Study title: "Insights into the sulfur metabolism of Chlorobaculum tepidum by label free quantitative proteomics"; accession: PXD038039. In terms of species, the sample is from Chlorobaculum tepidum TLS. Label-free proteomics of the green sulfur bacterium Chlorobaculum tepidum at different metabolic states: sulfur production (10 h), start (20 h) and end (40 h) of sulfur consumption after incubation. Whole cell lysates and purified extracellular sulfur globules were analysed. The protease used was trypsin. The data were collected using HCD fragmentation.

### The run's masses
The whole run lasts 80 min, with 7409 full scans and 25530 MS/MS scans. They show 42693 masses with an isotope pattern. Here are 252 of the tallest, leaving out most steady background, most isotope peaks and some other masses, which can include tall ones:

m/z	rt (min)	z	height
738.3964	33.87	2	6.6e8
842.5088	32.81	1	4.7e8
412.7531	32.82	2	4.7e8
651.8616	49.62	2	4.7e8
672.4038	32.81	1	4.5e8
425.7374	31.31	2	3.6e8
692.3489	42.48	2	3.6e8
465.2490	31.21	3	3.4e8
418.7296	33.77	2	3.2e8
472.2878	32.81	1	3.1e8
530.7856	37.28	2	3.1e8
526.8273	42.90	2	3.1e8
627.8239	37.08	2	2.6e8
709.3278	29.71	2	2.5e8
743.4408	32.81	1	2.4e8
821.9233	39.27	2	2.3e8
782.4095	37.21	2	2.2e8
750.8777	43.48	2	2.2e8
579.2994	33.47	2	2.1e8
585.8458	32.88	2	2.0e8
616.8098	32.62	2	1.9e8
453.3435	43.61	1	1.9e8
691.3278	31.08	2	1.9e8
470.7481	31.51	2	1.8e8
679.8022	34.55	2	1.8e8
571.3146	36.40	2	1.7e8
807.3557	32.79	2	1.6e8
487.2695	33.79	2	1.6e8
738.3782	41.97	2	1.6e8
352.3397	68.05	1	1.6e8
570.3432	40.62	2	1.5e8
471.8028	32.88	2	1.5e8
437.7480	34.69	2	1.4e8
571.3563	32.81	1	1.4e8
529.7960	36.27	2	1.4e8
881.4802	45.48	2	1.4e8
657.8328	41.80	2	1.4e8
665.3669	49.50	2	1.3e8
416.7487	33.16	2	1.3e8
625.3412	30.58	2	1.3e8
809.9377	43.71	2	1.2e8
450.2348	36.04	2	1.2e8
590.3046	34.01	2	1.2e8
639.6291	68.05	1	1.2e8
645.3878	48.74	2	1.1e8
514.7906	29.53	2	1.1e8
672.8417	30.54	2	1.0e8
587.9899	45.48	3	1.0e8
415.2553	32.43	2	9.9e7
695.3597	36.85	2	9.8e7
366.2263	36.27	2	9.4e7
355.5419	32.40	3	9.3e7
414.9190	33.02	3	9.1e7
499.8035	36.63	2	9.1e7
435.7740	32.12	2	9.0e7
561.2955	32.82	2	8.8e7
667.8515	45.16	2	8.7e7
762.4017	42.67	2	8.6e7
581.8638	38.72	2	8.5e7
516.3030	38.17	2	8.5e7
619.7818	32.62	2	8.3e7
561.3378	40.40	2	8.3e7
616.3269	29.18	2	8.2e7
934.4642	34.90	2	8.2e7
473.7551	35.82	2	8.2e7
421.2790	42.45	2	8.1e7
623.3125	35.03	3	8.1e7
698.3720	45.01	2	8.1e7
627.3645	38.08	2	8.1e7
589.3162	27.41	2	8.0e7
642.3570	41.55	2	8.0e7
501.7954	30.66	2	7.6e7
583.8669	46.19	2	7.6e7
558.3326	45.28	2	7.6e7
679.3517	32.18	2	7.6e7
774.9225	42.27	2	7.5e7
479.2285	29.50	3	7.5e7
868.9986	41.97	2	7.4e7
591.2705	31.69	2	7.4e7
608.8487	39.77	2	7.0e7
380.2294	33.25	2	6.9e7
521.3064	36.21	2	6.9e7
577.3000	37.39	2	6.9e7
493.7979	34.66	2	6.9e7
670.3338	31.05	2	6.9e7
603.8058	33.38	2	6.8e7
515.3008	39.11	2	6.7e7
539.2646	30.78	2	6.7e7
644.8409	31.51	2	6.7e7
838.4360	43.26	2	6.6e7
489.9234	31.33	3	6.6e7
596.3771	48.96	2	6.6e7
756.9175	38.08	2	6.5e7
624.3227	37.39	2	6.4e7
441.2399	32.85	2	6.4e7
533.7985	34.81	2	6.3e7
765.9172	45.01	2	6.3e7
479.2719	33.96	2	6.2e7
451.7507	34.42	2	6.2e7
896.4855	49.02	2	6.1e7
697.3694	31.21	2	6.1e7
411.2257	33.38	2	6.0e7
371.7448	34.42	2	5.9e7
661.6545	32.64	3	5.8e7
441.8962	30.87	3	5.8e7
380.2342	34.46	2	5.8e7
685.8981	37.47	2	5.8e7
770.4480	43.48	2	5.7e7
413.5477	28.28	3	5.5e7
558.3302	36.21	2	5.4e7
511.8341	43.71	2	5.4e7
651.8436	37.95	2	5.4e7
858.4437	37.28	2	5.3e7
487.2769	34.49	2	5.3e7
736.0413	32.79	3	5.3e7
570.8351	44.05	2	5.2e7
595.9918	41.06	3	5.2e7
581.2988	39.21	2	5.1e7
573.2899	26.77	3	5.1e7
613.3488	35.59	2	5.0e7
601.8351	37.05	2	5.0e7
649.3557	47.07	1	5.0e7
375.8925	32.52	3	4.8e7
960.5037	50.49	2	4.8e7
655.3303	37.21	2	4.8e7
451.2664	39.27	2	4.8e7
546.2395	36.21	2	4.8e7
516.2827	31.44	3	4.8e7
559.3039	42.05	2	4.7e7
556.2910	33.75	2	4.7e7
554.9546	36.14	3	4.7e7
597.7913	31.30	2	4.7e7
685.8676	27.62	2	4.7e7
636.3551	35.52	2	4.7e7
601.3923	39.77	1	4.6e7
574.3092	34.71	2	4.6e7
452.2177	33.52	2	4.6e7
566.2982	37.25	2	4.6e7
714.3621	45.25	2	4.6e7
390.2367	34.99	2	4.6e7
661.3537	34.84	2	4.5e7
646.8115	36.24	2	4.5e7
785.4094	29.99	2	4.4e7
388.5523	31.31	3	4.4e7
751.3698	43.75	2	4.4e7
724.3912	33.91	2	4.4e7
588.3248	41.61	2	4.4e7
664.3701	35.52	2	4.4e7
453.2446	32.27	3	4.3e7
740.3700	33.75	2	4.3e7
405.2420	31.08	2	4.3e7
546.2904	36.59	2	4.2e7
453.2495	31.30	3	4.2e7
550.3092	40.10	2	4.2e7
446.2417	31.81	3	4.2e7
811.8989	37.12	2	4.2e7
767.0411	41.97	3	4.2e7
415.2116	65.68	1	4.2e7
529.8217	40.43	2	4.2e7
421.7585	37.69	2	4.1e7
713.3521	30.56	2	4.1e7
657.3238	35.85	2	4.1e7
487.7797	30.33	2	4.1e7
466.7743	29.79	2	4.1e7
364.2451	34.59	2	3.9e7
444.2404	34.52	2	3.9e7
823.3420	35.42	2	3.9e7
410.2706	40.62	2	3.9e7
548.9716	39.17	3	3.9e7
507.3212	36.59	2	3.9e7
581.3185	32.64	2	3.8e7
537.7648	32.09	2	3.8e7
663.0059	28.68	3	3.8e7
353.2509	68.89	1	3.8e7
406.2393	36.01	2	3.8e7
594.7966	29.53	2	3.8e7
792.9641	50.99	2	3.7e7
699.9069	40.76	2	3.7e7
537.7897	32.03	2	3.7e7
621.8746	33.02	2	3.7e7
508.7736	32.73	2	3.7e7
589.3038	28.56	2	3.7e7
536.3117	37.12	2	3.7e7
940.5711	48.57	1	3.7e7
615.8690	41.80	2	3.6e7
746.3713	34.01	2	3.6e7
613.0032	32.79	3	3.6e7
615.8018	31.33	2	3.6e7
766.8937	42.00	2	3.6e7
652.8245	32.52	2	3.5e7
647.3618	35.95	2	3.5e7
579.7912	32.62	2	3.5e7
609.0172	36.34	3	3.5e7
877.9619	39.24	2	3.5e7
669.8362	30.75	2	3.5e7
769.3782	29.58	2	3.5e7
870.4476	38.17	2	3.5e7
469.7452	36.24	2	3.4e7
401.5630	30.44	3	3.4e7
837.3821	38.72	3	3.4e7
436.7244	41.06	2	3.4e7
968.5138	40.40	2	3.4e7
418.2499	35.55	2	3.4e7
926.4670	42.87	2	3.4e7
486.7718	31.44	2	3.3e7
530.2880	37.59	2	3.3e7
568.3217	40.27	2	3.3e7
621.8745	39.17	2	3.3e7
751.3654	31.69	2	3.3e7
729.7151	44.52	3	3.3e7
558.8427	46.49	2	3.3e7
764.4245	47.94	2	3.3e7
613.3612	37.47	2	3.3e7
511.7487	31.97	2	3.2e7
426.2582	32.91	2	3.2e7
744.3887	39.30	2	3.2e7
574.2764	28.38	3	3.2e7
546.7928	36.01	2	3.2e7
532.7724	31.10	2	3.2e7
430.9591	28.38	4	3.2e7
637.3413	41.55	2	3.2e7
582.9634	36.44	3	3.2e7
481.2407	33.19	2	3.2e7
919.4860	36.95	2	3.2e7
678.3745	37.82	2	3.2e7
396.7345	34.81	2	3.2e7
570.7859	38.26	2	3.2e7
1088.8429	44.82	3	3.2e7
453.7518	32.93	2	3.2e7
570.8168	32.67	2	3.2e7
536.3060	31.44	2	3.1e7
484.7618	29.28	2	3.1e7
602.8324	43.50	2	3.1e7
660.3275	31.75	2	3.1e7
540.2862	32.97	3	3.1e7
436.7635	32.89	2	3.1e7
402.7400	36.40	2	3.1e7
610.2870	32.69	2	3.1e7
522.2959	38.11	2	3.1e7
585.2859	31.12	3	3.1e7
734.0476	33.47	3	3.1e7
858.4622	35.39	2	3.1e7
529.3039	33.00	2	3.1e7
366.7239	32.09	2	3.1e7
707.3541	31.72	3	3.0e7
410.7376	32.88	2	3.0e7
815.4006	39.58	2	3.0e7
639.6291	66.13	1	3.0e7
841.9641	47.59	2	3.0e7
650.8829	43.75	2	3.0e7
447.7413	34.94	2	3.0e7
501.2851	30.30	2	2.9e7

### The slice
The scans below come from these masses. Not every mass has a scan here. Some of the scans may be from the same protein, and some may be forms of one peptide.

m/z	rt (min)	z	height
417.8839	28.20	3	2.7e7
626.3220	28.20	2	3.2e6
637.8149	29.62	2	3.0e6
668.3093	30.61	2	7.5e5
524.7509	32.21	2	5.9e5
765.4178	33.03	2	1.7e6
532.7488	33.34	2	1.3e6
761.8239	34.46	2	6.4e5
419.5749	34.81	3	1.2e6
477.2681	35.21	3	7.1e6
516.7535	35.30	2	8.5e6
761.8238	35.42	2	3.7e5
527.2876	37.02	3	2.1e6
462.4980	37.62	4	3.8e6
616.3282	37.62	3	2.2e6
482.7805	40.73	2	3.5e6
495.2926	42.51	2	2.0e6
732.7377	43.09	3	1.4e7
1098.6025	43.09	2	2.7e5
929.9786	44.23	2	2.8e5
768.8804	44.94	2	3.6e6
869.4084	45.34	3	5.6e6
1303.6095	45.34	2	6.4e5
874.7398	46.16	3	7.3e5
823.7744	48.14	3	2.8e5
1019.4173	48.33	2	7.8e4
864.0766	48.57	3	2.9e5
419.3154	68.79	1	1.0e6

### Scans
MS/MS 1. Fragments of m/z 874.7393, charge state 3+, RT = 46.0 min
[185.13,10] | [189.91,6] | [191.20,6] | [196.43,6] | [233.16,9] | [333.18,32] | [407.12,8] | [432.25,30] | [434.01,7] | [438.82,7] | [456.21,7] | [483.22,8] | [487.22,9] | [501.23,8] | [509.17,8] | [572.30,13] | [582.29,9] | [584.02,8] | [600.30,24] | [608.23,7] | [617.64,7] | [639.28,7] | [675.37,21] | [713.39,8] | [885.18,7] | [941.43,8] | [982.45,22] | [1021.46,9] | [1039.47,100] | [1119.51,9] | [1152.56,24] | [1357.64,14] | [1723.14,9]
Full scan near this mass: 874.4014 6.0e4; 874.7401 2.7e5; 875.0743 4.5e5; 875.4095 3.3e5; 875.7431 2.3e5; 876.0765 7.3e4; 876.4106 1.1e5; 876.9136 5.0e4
Ranking:
- LGGSDAVISGM[Oxidation]DFGFIGGSM[Dioxidation]GSVVGEK | low
What each peak is: 333.18 (y3), 432.25 (y4), 675.37 (y7), 982.45 (y10), 1039.47 (y11), 1152.56 (y12), 501.23 (b6), 600.30 (b7), 713.39 (b8), 1119.51 (b12), 1021.46 (y11-H2O), 483.22 (b6-H2O), 582.29 (b7-H2O), 572.30 (a7), 407.12 (int(SGM[Oxidation]D))

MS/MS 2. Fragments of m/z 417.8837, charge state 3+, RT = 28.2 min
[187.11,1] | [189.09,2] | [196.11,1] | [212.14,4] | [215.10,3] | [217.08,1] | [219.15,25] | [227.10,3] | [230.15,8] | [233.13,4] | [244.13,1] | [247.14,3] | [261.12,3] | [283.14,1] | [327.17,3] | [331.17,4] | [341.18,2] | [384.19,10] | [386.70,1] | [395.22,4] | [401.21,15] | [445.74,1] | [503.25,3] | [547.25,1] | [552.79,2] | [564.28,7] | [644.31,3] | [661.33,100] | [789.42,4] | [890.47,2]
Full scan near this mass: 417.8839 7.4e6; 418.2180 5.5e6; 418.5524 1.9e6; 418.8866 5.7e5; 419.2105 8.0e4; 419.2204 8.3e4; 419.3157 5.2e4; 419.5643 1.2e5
Ranking:
- FVDTKPYPER | high
What each peak is: 401.21 (y3), 564.28 (y4), 661.33 (y5), 331.17 (y5²⁺), 789.42 (y6), 395.22 (y6²⁺), 890.47 (y7), 445.74 (y7²⁺), 503.25 (y8²⁺), 552.79 (y9²⁺), 247.14 (b2), 384.19 (y3-NH3), 547.25 (y4-NH3), 644.31 (y5-NH3), 386.70 (y6-NH3²⁺), 219.15 (a2), 187.11 (int(VD-CO)), 189.09 (int(DT-CO)), 212.14 (int(TK-H2O)), 215.10 (int(VD)), 217.08 (int(DT)), 227.10 (int(PE)), 230.15 (int(TK)), 233.13 (int(PY-CO)), 261.12 (int(PY))

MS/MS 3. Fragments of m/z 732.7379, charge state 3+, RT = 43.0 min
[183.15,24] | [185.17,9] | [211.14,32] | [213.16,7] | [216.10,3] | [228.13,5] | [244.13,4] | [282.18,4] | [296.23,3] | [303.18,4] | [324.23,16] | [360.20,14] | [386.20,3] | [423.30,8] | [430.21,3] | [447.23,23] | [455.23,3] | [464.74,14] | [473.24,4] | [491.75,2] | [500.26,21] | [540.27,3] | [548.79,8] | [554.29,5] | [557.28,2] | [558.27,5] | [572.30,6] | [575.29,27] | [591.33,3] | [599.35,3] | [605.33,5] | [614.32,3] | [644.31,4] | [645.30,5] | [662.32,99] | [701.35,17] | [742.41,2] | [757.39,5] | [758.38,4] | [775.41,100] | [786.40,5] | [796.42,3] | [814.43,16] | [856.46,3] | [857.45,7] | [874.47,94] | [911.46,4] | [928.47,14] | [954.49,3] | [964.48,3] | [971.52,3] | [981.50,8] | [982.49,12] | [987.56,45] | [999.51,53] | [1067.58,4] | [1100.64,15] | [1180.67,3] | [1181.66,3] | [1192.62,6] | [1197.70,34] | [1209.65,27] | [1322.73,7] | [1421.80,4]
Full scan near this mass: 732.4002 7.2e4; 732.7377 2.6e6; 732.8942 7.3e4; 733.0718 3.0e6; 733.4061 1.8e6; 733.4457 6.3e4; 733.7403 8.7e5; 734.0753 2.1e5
Ranking:
- AADKSVELNAPLIVISQSGGAR | high
What each peak is: 303.18 (y3), 360.20 (y4), 447.23 (y5), 575.29 (y6), 662.32 (y7), 775.41 (y8), 874.47 (y9), 987.56 (y10), 1100.64 (y11), 1197.70 (y12), 599.35 (y12²⁺), 386.20 (b4), 473.24 (b5), 572.30 (b6), 701.35 (b7), 814.43 (b8), 928.47 (b9), 464.74 (b9²⁺), 999.51 (b10), 500.26 (b10²⁺), 548.79 (b11²⁺), 1209.65 (b12), 605.33 (b12²⁺), 1322.73 (b13), 1421.80 (b14), 430.21 (y5-NH3), 557.28 (y6-H2O), 558.27 (y6-NH3), 644.31 (y7-H2O), 645.30 (y7-NH3), 757.39 (y8-H2O), 758.38 (y8-NH3), 856.46 (y9-H2O), 857.45 (y9-NH3), 1180.67 (y12-NH3), 455.23 (b5-H2O), 554.29 (b6-H2O), 796.42 (b8-H2O), 981.50 (b10-H2O), 982.49 (b10-NH3), 491.75 (b10-NH3²⁺), 540.27 (b11-NH3²⁺), 1192.62 (b12-NH3), 971.52 (a10), 1181.66 (a12), 183.15 (int(PL-CO)), 185.17 (int(IV-CO)), 211.14 (int(PL)), 213.16 (int(IV)), 216.10 (int(SQ)), 228.13 (int(LN)), 244.13 (int(DK)), 282.18 (int(APL)), 324.23 (int(PLI)), 423.30 (int(PLIV))

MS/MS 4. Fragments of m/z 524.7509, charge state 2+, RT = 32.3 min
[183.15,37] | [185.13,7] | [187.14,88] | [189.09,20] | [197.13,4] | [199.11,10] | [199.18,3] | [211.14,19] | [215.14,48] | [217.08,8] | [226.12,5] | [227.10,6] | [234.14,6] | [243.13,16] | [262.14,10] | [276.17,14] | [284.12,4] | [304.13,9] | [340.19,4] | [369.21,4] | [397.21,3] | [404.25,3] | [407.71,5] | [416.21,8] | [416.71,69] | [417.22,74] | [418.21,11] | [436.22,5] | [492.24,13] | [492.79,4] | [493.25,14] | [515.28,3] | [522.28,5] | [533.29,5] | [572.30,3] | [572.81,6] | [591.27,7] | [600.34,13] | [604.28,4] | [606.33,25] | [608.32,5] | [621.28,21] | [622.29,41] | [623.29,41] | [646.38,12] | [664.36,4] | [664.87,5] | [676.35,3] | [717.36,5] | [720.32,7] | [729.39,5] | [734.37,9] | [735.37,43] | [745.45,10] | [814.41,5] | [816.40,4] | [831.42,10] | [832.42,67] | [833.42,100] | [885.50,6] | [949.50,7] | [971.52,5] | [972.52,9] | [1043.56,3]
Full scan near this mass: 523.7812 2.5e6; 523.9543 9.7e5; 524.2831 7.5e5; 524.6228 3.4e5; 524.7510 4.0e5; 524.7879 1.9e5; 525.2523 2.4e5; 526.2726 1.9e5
Ranking:
- DTPEGLW[Oxidation]SK | fairly high
What each peak is: 234.14 (y2), 436.22 (y3), 606.33 (y5), 735.37 (y6), 832.42 (y7), 416.71 (y7²⁺), 217.08 (b2), 418.21 (y3-H2O), 717.36 (y6-H2O), 814.41 (y7-H2O), 407.71 (y7-H2O²⁺), 189.09 (a2), 284.12 (int(PEG)), 397.21 (int(PEGL))

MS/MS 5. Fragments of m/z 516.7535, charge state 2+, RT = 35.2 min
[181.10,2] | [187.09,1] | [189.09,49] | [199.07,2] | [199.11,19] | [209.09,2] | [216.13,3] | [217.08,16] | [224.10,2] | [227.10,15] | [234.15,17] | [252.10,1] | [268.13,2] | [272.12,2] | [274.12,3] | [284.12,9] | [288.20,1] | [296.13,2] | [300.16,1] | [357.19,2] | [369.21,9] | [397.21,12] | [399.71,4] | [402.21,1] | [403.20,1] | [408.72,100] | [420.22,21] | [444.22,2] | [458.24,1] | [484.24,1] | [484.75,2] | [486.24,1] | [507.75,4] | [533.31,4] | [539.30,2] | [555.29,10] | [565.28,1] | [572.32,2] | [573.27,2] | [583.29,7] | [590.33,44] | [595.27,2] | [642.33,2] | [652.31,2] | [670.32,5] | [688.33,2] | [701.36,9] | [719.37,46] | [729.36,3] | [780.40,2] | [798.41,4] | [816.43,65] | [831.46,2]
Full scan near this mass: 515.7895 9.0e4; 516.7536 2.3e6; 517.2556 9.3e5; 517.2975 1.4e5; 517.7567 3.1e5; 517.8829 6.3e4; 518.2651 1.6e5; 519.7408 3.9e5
Against scan 4, the neutral mass is about 15.99 Da lighter. Shared peaks include that scan's b2 and y2. Shifted by that mass, divided by the ion's charge: scan 4's y3 to 420.22, y5 to 590.33, y6 to 719.37, y7 to 816.43, y7²⁺ to 408.72.
Ranking:
- DTPEGLWSK | high
What each peak is: 234.15 (y2), 420.22 (y3), 533.31 (y4), 590.33 (y5), 719.37 (y6), 816.43 (y7), 408.72 (y7²⁺), 217.08 (b2), 216.13 (y2-H2O), 402.21 (y3-H2O), 403.20 (y3-NH3), 572.32 (y5-H2O), 701.36 (y6-H2O), 798.41 (y7-H2O), 399.71 (y7-H2O²⁺), 199.07 (b2-H2O), 296.13 (b3-H2O), 595.27 (b6-H2O), 189.09 (a2), 507.75 (prec-H2O²⁺), 181.10 (int(TP-H2O)), 199.11 (int(TP)), 209.09 (int(PE-H2O)), 227.10 (int(PE)), 274.12 (int(WS)), 284.12 (int(PEG)), 300.16 (int(EGL)), 357.19 (int(GLW)), 397.21 (int(PEGL)), 444.22 (int(GLWS)), 486.24 (int(EGLW)), 583.29 (int(PEGLW)), 670.32 (int(PEGLWS))

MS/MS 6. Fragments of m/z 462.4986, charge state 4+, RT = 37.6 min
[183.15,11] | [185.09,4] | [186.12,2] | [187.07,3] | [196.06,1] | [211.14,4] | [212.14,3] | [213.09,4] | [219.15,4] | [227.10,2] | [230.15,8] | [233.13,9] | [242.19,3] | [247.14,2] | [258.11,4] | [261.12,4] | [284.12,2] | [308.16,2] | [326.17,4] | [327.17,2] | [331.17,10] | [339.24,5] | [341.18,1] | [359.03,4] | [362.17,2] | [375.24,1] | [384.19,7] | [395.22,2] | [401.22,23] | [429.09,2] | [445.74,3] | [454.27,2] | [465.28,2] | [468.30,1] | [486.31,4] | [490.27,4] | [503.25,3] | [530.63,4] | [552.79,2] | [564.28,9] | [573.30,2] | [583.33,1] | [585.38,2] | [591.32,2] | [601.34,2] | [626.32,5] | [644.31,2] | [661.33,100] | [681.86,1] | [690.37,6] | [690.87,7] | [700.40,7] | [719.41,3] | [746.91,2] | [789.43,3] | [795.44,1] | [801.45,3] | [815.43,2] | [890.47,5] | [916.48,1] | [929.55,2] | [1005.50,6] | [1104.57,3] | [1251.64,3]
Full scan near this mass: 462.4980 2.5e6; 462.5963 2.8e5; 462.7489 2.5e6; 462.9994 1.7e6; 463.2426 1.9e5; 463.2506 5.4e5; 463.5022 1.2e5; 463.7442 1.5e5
Compared with scan 2, the neutral mass is about 595.34 Da heavier. The peaks in common include scan 2's y5, y5²⁺, y6, y6²⁺, y7, y7²⁺, y8²⁺ and y9²⁺.
Ranking:
- AADPLKFVDTKPYPER | high
What each peak is: 401.22 (y3), 564.28 (y4), 661.33 (y5), 331.17 (y5²⁺), 789.43 (y6), 395.22 (y6²⁺), 890.47 (y7), 445.74 (y7²⁺), 1005.50 (y8), 503.25 (y8²⁺), 1104.57 (y9), 552.79 (y9²⁺), 1251.64 (y10), 626.32 (y10²⁺), 690.37 (y11²⁺), 746.91 (y12²⁺), 795.44 (y13²⁺), 530.63 (y13³⁺), 258.11 (b3), 384.19 (y3-NH3), 644.31 (y5-NH3), 681.86 (y11-NH3²⁺), 183.15 (int(PL-CO)), 185.09 (int(DP-CO)), 187.07 (int(AD)), 211.14 (int(PL)), 212.14 (int(TK-H2O)), 213.09 (int(DP)), 219.15 (int(FV-CO)), 227.10 (int(PE)), 230.15 (int(TK)), 233.13 (int(PY-CO)), 242.19 (int(LK)), 247.14 (int(FV)), 261.12 (int(PY)), 284.12 (int(ADP)), 326.17 (int(DPL)), 339.24 (int(PLK)), 362.17 (int(FVD)), 375.24 (int(KFV)), 454.27 (int(DPLK)), 486.31 (int(PLKF)), 490.27 (int(KFVD)), 585.38 (int(PLKFV)), 700.40 (int(PLKFVD)), 690.87 (y11²⁺ isotope)

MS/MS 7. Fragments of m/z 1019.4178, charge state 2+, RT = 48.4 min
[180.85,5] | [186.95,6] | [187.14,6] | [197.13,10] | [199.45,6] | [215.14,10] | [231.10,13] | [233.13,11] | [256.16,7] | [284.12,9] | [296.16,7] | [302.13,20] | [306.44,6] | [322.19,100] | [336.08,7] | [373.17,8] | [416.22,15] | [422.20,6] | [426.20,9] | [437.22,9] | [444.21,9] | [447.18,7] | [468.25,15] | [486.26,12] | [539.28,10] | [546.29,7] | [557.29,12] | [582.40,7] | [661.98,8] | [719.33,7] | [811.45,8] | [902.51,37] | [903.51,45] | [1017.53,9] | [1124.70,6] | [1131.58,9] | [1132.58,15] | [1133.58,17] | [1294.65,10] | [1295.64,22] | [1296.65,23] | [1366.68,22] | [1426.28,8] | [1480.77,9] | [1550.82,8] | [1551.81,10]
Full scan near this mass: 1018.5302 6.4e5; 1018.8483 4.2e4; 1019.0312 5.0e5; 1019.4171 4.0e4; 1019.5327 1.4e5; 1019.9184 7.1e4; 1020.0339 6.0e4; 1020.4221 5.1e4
Ranking: not identified

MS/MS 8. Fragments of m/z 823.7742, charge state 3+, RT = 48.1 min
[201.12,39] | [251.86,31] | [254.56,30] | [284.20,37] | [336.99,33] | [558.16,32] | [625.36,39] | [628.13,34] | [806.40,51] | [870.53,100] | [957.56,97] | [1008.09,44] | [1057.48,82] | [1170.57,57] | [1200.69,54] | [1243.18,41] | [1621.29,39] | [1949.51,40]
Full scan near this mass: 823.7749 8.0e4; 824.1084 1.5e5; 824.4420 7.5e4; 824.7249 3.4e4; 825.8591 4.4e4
Ranking:
- IGLSDDNNVEIVSGVSPSDVILVK | fairly high
What each peak is: 870.53 (y8), 957.56 (y9), 1200.69 (y12), 284.20 (b3), 1057.48 (b10), 1170.57 (b11), 201.12 (int(LS))

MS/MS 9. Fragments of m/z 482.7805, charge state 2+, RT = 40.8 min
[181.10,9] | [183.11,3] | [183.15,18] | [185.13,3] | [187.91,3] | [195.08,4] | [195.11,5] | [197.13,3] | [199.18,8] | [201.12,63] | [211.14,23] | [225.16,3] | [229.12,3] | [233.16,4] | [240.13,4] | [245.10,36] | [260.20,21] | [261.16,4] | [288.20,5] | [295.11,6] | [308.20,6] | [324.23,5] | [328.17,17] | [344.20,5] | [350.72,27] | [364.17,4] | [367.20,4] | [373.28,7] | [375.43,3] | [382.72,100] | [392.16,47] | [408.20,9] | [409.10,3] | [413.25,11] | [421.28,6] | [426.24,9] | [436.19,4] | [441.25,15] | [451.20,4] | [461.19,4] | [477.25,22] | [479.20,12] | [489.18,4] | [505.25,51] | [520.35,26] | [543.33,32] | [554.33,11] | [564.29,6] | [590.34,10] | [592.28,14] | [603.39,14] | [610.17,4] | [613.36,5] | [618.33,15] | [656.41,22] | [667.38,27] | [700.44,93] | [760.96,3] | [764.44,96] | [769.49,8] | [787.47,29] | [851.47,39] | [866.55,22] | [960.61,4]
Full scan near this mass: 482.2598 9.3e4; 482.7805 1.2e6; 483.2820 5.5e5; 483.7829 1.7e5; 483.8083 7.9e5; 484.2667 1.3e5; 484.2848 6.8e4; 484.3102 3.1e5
Ranking:
- ISPM[Oxidation]FILK | high
What each peak is: 260.20 (y2), 373.28 (y3), 520.35 (y4), 667.38 (y5), 764.44 (y6), 382.72 (y6²⁺), 851.47 (y7), 426.24 (y7²⁺), 201.12 (b2), 592.28 (b5), 603.39 (y5-CH4SO), 700.44 (y6-CH4SO), 350.72 (y6-CH4SO²⁺), 787.47 (y7-CH4SO), 183.11 (b2-H2O), 564.29 (a5), 392.16 (int(PM[Oxidation]F)), 408.20 (int(M[Oxidation]FI)), 479.20 (int(SPM[Oxidation]F)), 505.25 (int(PM[Oxidation]FI)), 618.33 (int(PM[Oxidation]FIL))

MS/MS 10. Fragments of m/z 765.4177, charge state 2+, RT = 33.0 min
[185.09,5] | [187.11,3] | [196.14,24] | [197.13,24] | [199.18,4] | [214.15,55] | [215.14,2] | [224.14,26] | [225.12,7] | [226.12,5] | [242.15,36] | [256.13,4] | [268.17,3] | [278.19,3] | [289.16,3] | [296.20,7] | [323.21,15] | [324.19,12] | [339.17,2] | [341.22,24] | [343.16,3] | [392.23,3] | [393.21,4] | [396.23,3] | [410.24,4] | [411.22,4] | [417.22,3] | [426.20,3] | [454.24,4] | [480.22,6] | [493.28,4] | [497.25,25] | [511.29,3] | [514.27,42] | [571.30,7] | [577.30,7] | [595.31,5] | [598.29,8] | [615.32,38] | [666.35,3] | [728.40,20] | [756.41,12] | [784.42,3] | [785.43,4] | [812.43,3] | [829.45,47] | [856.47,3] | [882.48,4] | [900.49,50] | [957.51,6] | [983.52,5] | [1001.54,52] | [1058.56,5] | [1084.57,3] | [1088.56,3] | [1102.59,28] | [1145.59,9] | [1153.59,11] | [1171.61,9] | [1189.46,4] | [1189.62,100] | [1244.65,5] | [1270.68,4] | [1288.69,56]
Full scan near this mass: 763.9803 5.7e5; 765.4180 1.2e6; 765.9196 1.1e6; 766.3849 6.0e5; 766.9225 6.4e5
Ranking:
- QLVSTTATITPQNR | high
What each peak is: 289.16 (y2), 417.22 (y3), 514.27 (y4), 615.32 (y5), 728.40 (y6), 829.45 (y7), 900.49 (y8), 1001.54 (y9), 1102.59 (y10), 1189.62 (y11), 595.31 (y11²⁺), 1288.69 (y12), 242.15 (b2), 341.22 (b3), 497.25 (y4-NH3), 598.29 (y5-NH3), 882.48 (y8-H2O), 983.52 (y9-H2O), 1084.57 (y10-H2O), 1171.61 (y11-H2O), 1270.68 (y12-H2O), 224.14 (b2-H2O), 225.12 (b2-NH3), 323.21 (b3-H2O), 324.19 (b3-NH3), 410.24 (b4-H2O), 411.22 (b4-NH3), 511.29 (b5-H2O), 784.42 (b8-H2O), 214.15 (a2), 756.41 (prec-H2O²⁺), 187.11 (int(VS)), 197.13 (int(TI-H2O)), 215.14 (int(TI)), 226.12 (int(PQ))

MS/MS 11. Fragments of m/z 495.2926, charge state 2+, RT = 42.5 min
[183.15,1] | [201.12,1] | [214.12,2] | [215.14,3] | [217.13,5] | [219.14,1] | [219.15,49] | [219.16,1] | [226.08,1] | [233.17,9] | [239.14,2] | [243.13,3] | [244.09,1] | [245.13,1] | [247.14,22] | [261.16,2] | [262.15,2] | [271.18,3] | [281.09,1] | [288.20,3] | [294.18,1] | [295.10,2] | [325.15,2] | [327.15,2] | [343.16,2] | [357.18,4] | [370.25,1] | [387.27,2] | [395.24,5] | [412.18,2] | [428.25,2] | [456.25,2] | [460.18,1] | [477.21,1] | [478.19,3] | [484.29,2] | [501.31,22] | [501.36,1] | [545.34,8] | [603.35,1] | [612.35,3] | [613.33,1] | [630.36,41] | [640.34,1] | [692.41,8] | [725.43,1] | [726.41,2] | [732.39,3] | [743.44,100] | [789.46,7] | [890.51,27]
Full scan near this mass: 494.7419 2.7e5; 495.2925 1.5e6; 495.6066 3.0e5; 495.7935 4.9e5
Ranking:
- SLPFGTIVR | fairly high
What each peak is: 387.27 (y3), 545.34 (y5), 692.41 (y6), 789.46 (y7), 395.24 (y7²⁺), 201.12 (b2), 370.25 (y3-NH3)

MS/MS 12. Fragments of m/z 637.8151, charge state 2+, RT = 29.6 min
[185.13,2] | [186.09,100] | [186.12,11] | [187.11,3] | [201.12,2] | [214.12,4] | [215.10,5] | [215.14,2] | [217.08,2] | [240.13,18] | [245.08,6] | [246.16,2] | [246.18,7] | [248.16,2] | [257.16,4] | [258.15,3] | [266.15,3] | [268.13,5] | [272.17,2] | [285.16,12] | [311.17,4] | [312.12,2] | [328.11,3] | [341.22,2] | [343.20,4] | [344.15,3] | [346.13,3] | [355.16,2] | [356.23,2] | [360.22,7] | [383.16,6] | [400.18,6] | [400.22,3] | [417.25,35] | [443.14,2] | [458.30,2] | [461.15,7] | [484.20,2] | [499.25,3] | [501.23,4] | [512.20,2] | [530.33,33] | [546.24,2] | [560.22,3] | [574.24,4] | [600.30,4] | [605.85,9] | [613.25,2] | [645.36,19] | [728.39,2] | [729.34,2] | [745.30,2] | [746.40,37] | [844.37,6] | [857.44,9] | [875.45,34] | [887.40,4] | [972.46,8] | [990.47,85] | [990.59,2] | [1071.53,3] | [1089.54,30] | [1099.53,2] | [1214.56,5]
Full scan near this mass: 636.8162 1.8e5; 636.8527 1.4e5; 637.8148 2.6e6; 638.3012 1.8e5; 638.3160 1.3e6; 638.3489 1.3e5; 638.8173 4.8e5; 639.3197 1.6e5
Ranking:
- ANVDETDIGNVK | high
What each peak is: 246.18 (y2), 360.22 (y3), 417.25 (y4), 530.33 (y5), 645.36 (y6), 746.40 (y7), 875.45 (y8), 990.47 (y9), 1089.54 (y10), 186.09 (b2), 285.16 (b3), 400.18 (b4), 745.30 (b7), 343.20 (y3-NH3), 400.22 (y4-NH3), 728.39 (y7-H2O), 857.44 (y8-H2O), 972.46 (y9-H2O), 1071.53 (y10-H2O), 268.13 (b3-NH3), 383.16 (b4-NH3), 512.20 (b5-NH3), 613.25 (b6-NH3), 257.16 (a3), 186.12 (int(NV-CO)), 187.11 (int(VD-CO)), 214.12 (int(NV)), 215.10 (int(VD)), 217.08 (int(TD)), 245.08 (int(DE)), 328.11 (int(DET-H2O)), 344.15 (int(VDE)), 346.13 (int(DET)), 461.15 (int(DETD))

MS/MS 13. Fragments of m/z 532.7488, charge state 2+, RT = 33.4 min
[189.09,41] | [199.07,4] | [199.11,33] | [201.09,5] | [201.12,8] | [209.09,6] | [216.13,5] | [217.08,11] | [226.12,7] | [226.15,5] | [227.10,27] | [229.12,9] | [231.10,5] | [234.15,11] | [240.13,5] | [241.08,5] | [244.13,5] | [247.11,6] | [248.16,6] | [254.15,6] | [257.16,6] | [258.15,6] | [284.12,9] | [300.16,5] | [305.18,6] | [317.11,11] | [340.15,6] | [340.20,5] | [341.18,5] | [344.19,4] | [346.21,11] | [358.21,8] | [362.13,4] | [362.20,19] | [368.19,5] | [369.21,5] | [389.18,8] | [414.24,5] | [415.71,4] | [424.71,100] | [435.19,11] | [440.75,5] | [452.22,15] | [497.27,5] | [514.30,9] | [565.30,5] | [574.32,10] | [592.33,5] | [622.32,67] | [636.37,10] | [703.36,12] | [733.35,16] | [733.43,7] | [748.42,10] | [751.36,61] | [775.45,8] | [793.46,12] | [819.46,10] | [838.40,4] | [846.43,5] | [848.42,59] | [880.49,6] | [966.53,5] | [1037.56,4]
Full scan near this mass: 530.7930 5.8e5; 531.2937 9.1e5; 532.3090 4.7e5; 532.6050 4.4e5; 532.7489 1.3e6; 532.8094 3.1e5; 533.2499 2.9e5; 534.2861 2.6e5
Against scan 5, this peptide measures about 31.99 Da heavier. The peaks in common include that scan's b2 and y2. Moved by the same mass: that scan's y3 to 452.22, y4 to 565.30, y5 to 622.32, y6 to 751.36, y7 to 848.42.
Ranking:
- DTPEGLW[Dioxidation]SK | fairly high
What each peak is: 234.15 (y2), 452.22 (y3), 565.30 (y4), 622.32 (y5), 751.36 (y6), 848.42 (y7), 424.71 (y7²⁺), 217.08 (b2), 216.13 (y2-H2O), 435.19 (y3-NH3), 733.35 (y6-H2O), 415.71 (y7-H2O²⁺), 199.07 (b2-H2O), 189.09 (a2), 199.11 (int(TP)), 209.09 (int(PE-H2O)), 227.10 (int(PE)), 284.12 (int(PEG)), 300.16 (int(EGL)), 389.18 (int(GLW[Dioxidation]))

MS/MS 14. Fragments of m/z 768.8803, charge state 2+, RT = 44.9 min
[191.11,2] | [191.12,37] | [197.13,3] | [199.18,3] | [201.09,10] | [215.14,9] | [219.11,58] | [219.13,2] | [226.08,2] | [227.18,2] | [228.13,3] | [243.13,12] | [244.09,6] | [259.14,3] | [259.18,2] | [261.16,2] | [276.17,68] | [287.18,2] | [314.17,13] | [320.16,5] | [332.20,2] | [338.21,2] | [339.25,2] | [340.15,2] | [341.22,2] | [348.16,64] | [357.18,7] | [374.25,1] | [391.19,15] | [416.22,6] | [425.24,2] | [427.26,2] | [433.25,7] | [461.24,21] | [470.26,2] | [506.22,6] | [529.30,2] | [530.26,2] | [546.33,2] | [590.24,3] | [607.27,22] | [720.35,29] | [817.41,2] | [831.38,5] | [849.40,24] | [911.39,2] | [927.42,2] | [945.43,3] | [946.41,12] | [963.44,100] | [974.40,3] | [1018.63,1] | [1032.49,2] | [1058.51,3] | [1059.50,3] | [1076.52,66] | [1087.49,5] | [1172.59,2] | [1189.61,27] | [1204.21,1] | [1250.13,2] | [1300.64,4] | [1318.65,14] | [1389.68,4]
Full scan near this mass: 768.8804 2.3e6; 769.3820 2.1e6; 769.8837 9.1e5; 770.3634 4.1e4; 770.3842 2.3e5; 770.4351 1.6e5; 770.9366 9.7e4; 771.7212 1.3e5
Ranking:
- FAELINEITDDTR | high
What each peak is: 276.17 (y2), 391.19 (y3), 506.22 (y4), 607.27 (y5), 720.35 (y6), 849.40 (y7), 963.44 (y8), 1076.52 (y9), 1189.61 (y10), 1318.65 (y11), 1389.68 (y12), 219.11 (b2), 348.16 (b3), 461.24 (b4), 817.41 (b7), 259.14 (y2-NH3), 590.24 (y5-NH3), 831.38 (y7-H2O), 945.43 (y8-H2O), 946.41 (y8-NH3), 1058.51 (y9-H2O), 1059.50 (y9-NH3), 1172.59 (y10-NH3), 1300.64 (y11-H2O), 191.12 (a2), 320.16 (a3), 433.25 (a4), 197.13 (int(IT-H2O)), 199.18 (int(LI-CO)), 201.09 (int(AE)), 215.14 (int(IT)), 226.08 (int(NE-H2O)), 227.18 (int(LI)), 228.13 (int(IN)), 243.13 (int(EL)), 244.09 (int(NE)), 314.17 (int(AEL)), 341.22 (int(LIN)), 357.18 (int(INE)), 427.26 (int(AELI)), 470.26 (int(ELIN))

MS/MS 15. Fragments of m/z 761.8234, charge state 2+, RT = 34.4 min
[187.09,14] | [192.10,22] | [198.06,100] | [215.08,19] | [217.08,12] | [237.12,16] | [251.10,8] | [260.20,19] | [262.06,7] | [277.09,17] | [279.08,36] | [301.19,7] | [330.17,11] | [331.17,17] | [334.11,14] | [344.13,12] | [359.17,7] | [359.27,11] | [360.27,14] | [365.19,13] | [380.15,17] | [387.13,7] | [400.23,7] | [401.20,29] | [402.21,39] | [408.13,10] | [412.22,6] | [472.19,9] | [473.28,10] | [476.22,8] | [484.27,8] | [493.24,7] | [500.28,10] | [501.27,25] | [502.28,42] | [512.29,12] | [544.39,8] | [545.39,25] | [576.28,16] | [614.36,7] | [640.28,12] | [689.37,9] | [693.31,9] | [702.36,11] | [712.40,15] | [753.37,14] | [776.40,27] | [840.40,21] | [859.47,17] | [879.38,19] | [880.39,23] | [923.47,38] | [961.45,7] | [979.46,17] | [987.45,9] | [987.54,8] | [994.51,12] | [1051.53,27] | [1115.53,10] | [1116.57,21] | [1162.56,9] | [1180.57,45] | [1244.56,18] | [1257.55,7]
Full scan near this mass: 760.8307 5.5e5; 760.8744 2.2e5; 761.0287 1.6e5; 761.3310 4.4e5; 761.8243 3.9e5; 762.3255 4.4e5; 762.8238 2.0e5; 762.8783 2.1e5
Ranking:
- MM[Oxidation]EGAFSLM[Dioxidation]QMAK | very low
- M[Oxidation]MEGAFSLMQM[Dioxidation]AK | very low
- M[Oxidation]MEGAFSLM[Dioxidation]QMAK | very low
The doubt is over which residue is modified.
What each peak is (top candidate): 640.28 (y5), 753.37 (y6), 840.40 (y7), 1115.53 (y10), 1244.56 (y11), 279.08 (b2), 408.13 (b3), 215.08 (b2-CH4SO), 344.13 (b3-CH4SO), 472.19 (b5-CH4SO)

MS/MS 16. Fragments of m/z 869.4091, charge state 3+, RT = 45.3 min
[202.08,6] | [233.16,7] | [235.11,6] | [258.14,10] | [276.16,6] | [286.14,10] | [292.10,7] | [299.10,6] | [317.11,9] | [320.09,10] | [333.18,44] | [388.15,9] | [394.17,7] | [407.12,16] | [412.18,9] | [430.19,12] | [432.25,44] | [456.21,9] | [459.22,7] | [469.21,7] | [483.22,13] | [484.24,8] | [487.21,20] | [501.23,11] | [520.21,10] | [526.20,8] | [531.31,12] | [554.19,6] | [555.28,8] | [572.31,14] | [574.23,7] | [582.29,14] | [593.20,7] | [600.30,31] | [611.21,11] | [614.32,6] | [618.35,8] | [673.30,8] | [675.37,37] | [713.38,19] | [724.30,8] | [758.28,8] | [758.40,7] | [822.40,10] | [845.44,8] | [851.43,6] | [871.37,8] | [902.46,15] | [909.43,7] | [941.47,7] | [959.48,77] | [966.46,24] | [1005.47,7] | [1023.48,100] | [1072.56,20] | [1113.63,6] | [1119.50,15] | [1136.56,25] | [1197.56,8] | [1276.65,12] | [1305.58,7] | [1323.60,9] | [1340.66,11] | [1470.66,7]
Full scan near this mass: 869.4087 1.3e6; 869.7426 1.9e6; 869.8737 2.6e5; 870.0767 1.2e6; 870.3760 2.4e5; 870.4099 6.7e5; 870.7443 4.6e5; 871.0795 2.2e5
Ranking:
- LGGSDAVISGM[Oxidation]DFGFIGGSM[Oxidation]GSVVGEK | high
What each peak is: 276.16 (y2), 333.18 (y3), 432.25 (y4), 531.31 (y5), 618.35 (y6), 675.37 (y7), 822.40 (y8), 909.43 (y9), 966.46 (y10), 1023.48 (y11), 1136.56 (y12), 1340.66 (y14), 430.19 (b5), 501.23 (b6), 600.30 (b7), 713.38 (b8), 1119.50 (b12), 1323.60 (b14), 1470.66 (b15), 258.14 (y2-H2O), 758.40 (y8-CH4SO), 845.44 (y9-CH4SO), 902.46 (y10-CH4SO), 959.48 (y11-CH4SO), 1005.47 (y11-H2O), 1072.56 (y12-CH4SO), 1276.65 (y14-CH4SO), 412.18 (b5-H2O), 483.22 (b6-H2O), 582.29 (b7-H2O), 1305.58 (b14-H2O), 572.31 (a7), 202.08 (int(GGS)), 286.14 (int(DAV)), 292.10 (int(SGM[Oxidation])), 317.11 (int(GGSD)), 320.09 (int(GM[Oxidation]D)), 407.12 (int(SGM[Oxidation]D))

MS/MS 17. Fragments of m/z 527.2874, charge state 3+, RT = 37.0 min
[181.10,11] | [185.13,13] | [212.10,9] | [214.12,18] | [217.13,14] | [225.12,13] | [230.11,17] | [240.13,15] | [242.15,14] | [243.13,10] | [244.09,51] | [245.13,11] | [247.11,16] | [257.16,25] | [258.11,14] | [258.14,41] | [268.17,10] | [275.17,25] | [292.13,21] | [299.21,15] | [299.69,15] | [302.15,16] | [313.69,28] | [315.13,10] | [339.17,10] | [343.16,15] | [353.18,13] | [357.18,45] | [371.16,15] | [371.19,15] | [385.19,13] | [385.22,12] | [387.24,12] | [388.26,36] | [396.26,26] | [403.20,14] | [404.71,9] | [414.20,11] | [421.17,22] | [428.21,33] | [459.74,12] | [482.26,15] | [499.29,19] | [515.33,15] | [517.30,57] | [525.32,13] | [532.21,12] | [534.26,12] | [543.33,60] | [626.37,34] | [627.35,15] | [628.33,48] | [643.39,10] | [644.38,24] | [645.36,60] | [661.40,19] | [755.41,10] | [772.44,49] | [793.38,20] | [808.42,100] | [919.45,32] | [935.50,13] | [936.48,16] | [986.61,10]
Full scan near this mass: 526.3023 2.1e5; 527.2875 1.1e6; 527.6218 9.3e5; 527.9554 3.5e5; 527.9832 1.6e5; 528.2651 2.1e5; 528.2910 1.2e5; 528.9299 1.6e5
Ranking:
- KLGPFTQYQELQK | high
What each peak is: 275.17 (y2), 388.26 (y3), 517.30 (y4), 645.36 (y5), 808.42 (y6), 404.71 (y6²⁺), 936.48 (y7), 299.21 (b3), 396.26 (b4), 543.33 (b5), 644.38 (b6), 772.44 (b7), 935.50 (b8), 257.16 (y2-H2O), 258.14 (y2-NH3), 499.29 (y4-H2O), 628.33 (y5-NH3), 919.45 (y7-NH3), 525.32 (b5-H2O), 626.37 (b6-H2O), 627.35 (b6-NH3), 313.69 (b6-H2O²⁺), 755.41 (b7-NH3), 459.74 (b8-NH3²⁺), 515.33 (a5), 212.10 (int(TQ-H2O)), 217.13 (int(PF-CO)), 225.12 (int(EL-H2O)), 230.11 (int(TQ)), 242.15 (int(LQ)), 243.13 (int(EL)), 245.13 (int(PF)), 258.11 (int(QE)), 268.17 (int(LGP)), 292.13 (int(QY)), 302.15 (int(GPF)), 353.18 (int(QEL-H2O)), 371.19 (int(QEL)), 403.20 (int(GPFT)), 421.17 (int(YQE)), 534.26 (int(YQEL))

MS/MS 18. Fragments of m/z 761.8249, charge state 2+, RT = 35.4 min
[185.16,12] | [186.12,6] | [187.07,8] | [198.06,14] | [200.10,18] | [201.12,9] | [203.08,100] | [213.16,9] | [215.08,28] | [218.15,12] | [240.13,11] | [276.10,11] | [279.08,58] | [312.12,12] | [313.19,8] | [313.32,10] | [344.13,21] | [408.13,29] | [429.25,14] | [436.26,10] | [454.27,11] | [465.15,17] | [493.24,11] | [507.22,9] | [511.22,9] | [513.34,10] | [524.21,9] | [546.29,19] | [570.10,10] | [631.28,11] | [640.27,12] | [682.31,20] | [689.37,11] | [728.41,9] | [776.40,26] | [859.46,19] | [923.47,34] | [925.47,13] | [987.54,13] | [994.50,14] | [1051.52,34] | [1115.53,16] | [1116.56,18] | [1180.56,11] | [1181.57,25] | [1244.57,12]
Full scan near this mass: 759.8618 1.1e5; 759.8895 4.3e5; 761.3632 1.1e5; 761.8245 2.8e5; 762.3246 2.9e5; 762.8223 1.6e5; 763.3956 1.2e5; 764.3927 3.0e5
Ranking:
- M[Oxidation]MEGAFSLM[Dioxidation]QMAK | very low
- M[Oxidation]MEGAFSLMQM[Dioxidation]AK | very low
- MM[Oxidation]EGAFSLM[Dioxidation]QMAK | very low
The doubt is over which residue is modified.
What each peak is (top candidate): 218.15 (y2), 640.27 (y5), 1115.53 (y10), 1244.57 (y11), 279.08 (b2), 408.13 (b3), 465.15 (b4), 201.12 (y2-NH3), 215.08 (b2-CH4SO), 344.13 (b3-CH4SO), 511.22 (int(FSLM[Dioxidation]))

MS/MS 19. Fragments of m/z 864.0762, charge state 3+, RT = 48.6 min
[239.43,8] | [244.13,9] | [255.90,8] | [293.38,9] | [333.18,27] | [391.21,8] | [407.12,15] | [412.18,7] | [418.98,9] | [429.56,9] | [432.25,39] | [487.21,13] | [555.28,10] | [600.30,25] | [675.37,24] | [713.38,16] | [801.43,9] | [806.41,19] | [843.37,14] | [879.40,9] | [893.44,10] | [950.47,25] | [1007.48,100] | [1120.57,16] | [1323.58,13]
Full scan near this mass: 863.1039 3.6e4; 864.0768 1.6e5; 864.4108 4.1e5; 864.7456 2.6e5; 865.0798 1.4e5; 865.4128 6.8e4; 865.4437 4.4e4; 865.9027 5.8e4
Relative to scan 16, the neutral mass is about 16.00 Da lighter. Shared peaks include that scan's b7, b8, b14, y3, y4 and y7. Shifted by that mass: that scan's y8 to 806.41, y9 to 893.44, y10 to 950.47, y11 to 1007.48, y12 to 1120.57.
Ranking:
- LGGSDAVISGM[Oxidation]DFGFIGGSMGSVVGEK | fairly high
What each peak is: 333.18 (y3), 432.25 (y4), 675.37 (y7), 806.41 (y8), 893.44 (y9), 950.47 (y10), 1007.48 (y11), 1120.57 (y12), 600.30 (b7), 713.38 (b8), 1323.58 (b14), 412.18 (b5-H2O), 244.13 (int(GSV)), 407.12 (int(SGM[Oxidation]D))

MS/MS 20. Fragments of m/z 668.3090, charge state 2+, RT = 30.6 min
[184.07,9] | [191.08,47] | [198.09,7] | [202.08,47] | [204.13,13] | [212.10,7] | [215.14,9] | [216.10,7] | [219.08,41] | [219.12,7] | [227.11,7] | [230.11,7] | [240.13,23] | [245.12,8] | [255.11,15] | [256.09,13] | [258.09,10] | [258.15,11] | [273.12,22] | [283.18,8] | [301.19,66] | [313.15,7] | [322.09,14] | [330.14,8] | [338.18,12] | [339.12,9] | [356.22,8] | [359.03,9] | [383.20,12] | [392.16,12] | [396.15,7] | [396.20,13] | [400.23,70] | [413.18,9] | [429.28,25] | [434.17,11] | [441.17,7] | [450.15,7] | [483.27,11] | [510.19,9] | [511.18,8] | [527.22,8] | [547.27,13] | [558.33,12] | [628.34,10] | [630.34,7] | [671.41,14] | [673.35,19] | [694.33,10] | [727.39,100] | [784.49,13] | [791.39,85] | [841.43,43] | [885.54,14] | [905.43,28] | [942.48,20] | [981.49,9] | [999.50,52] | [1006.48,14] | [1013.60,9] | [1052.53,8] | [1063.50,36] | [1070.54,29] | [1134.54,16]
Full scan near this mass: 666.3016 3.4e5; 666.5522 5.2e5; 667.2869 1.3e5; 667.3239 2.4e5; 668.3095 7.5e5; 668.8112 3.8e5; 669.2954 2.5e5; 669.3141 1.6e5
Ranking:
- NSAGTNPFM[Oxidation]PQR | high
What each peak is: 400.23 (y3), 547.27 (y4), 694.33 (y5), 791.39 (y6), 396.20 (y6²⁺), 905.43 (y7), 1006.48 (y8), 1063.50 (y9), 1134.54 (y10), 202.08 (b2), 273.12 (b3), 330.14 (b4), 383.20 (y3-NH3), 483.27 (y4-CH4SO), 630.34 (y5-CH4SO), 727.39 (y6-CH4SO), 841.43 (y7-CH4SO), 942.48 (y8-CH4SO), 999.50 (y9-CH4SO), 1070.54 (y10-CH4SO), 184.07 (b2-H2O), 255.11 (b3-H2O), 256.09 (b3-NH3), 413.18 (b5-H2O), 527.22 (b6-H2O), 245.12 (a3), 198.09 (int(SAG-H2O)), 212.10 (int(AGT-H2O)), 216.10 (int(SAG)), 230.11 (int(AGT)), 313.15 (int(TNP)), 392.16 (int(PFM[Oxidation]))

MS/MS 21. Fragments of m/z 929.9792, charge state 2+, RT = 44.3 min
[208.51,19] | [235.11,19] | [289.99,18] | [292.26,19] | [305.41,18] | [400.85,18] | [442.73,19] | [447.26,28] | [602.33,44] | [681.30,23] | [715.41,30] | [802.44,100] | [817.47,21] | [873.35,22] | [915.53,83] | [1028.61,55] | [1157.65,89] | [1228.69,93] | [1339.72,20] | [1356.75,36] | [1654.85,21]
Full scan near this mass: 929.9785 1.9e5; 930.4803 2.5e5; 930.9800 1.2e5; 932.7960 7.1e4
Ranking:
- TSADQQAELLSLGEAVAR | fairly high
What each peak is: 602.33 (y6), 715.41 (y7), 802.44 (y8), 915.53 (y9), 1028.61 (y10), 1157.65 (y11), 1228.69 (y12), 1356.75 (y13), 1339.72 (y13-NH3)

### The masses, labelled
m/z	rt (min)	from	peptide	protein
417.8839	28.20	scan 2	FVDTKPYPER	accD
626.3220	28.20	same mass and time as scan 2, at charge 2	FVDTKPYPER	accD
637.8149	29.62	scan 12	ANVDETDIGNVK	CzcB-like barrel-sandwich hybrid domain-containing protein (Q8KFF0)
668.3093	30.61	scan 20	NSAGTNPFM[Oxidation]PQR	CzcB-like barrel-sandwich hybrid domain-containing protein (Q8KFF0)
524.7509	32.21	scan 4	DTPEGLW[Oxidation]SK	accD
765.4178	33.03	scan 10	QLVSTTATITPQNR	CzcB-like barrel-sandwich hybrid domain-containing protein (Q8KFF0)
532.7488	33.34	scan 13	DTPEGLW[Dioxidation]SK	accD
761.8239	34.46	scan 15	MM[Oxidation]EGAFSLM[Dioxidation]QMAK (only a guess)	accD, if the peptide is right
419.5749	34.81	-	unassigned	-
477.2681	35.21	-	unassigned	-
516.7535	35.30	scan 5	DTPEGLWSK	accD
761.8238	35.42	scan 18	M[Oxidation]MEGAFSLM[Dioxidation]QMAK (only a guess)	accD, if the peptide is right
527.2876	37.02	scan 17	KLGPFTQYQELQK	mvhD
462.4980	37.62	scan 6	AADPLKFVDTKPYPER	accD
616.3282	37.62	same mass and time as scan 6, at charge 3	AADPLKFVDTKPYPER	accD
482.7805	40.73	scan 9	ISPM[Oxidation]FILK	mvhD
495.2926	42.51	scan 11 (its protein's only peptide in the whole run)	SLPFGTIVR	rlpA-1 (rests on one peptide)
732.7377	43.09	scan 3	AADKSVELNAPLIVISQSGGAR	accD
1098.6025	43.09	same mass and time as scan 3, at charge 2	AADKSVELNAPLIVISQSGGAR	accD
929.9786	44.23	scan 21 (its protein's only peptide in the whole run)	TSADQQAELLSLGEAVAR	DUF452 family protein (Q8KGB8) (rests on one peptide)
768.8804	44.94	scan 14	FAELINEITDDTR	mvhD
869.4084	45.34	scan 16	LGGSDAVISGM[Oxidation]DFGFIGGSM[Oxidation]GSVVGEK	accD
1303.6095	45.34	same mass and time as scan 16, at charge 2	LGGSDAVISGM[Oxidation]DFGFIGGSM[Oxidation]GSVVGEK	accD
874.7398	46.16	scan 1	LGGSDAVISGM[Oxidation]DFGFIGGSM[Dioxidation]GSVVGEK (only a guess)	accD, if the peptide is right
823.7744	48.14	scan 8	IGLSDDNNVEIVSGVSPSDVILVK	CzcB-like barrel-sandwich hybrid domain-containing protein (Q8KFF0)
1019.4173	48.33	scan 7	unassigned	-
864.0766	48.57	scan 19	LGGSDAVISGM[Oxidation]DFGFIGGSMGSVVGEK	accD
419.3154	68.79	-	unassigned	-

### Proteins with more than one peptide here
- Scans 2, 3, 4, 5, 6, 13, 16 and 19: 5 peptides of Acetyl-coenzyme A carboxylase carboxyl transferase subunit beta (accD, Q8KC71). These scans cover residues 18-26, 79-94, 115-141 and 145-166 of its 278 residues. Scans 1, 15 and 18 may belong here too.
- Scans 8, 10, 12 and 20: 4 peptides of CzcB-like barrel-sandwich hybrid domain-containing protein (CT0377, Q8KFF0). These scans cover residues 50-63, 162-173, 275-298 and 307-318 of its 327 residues.
- Scans 9, 14 and 17: 3 peptides of Hydrogenase, methyl-violgen-reducing type, delta subunit (mvhD, Q8KD10). These scans cover residues 47-54 and 116-141 of its 149 residues.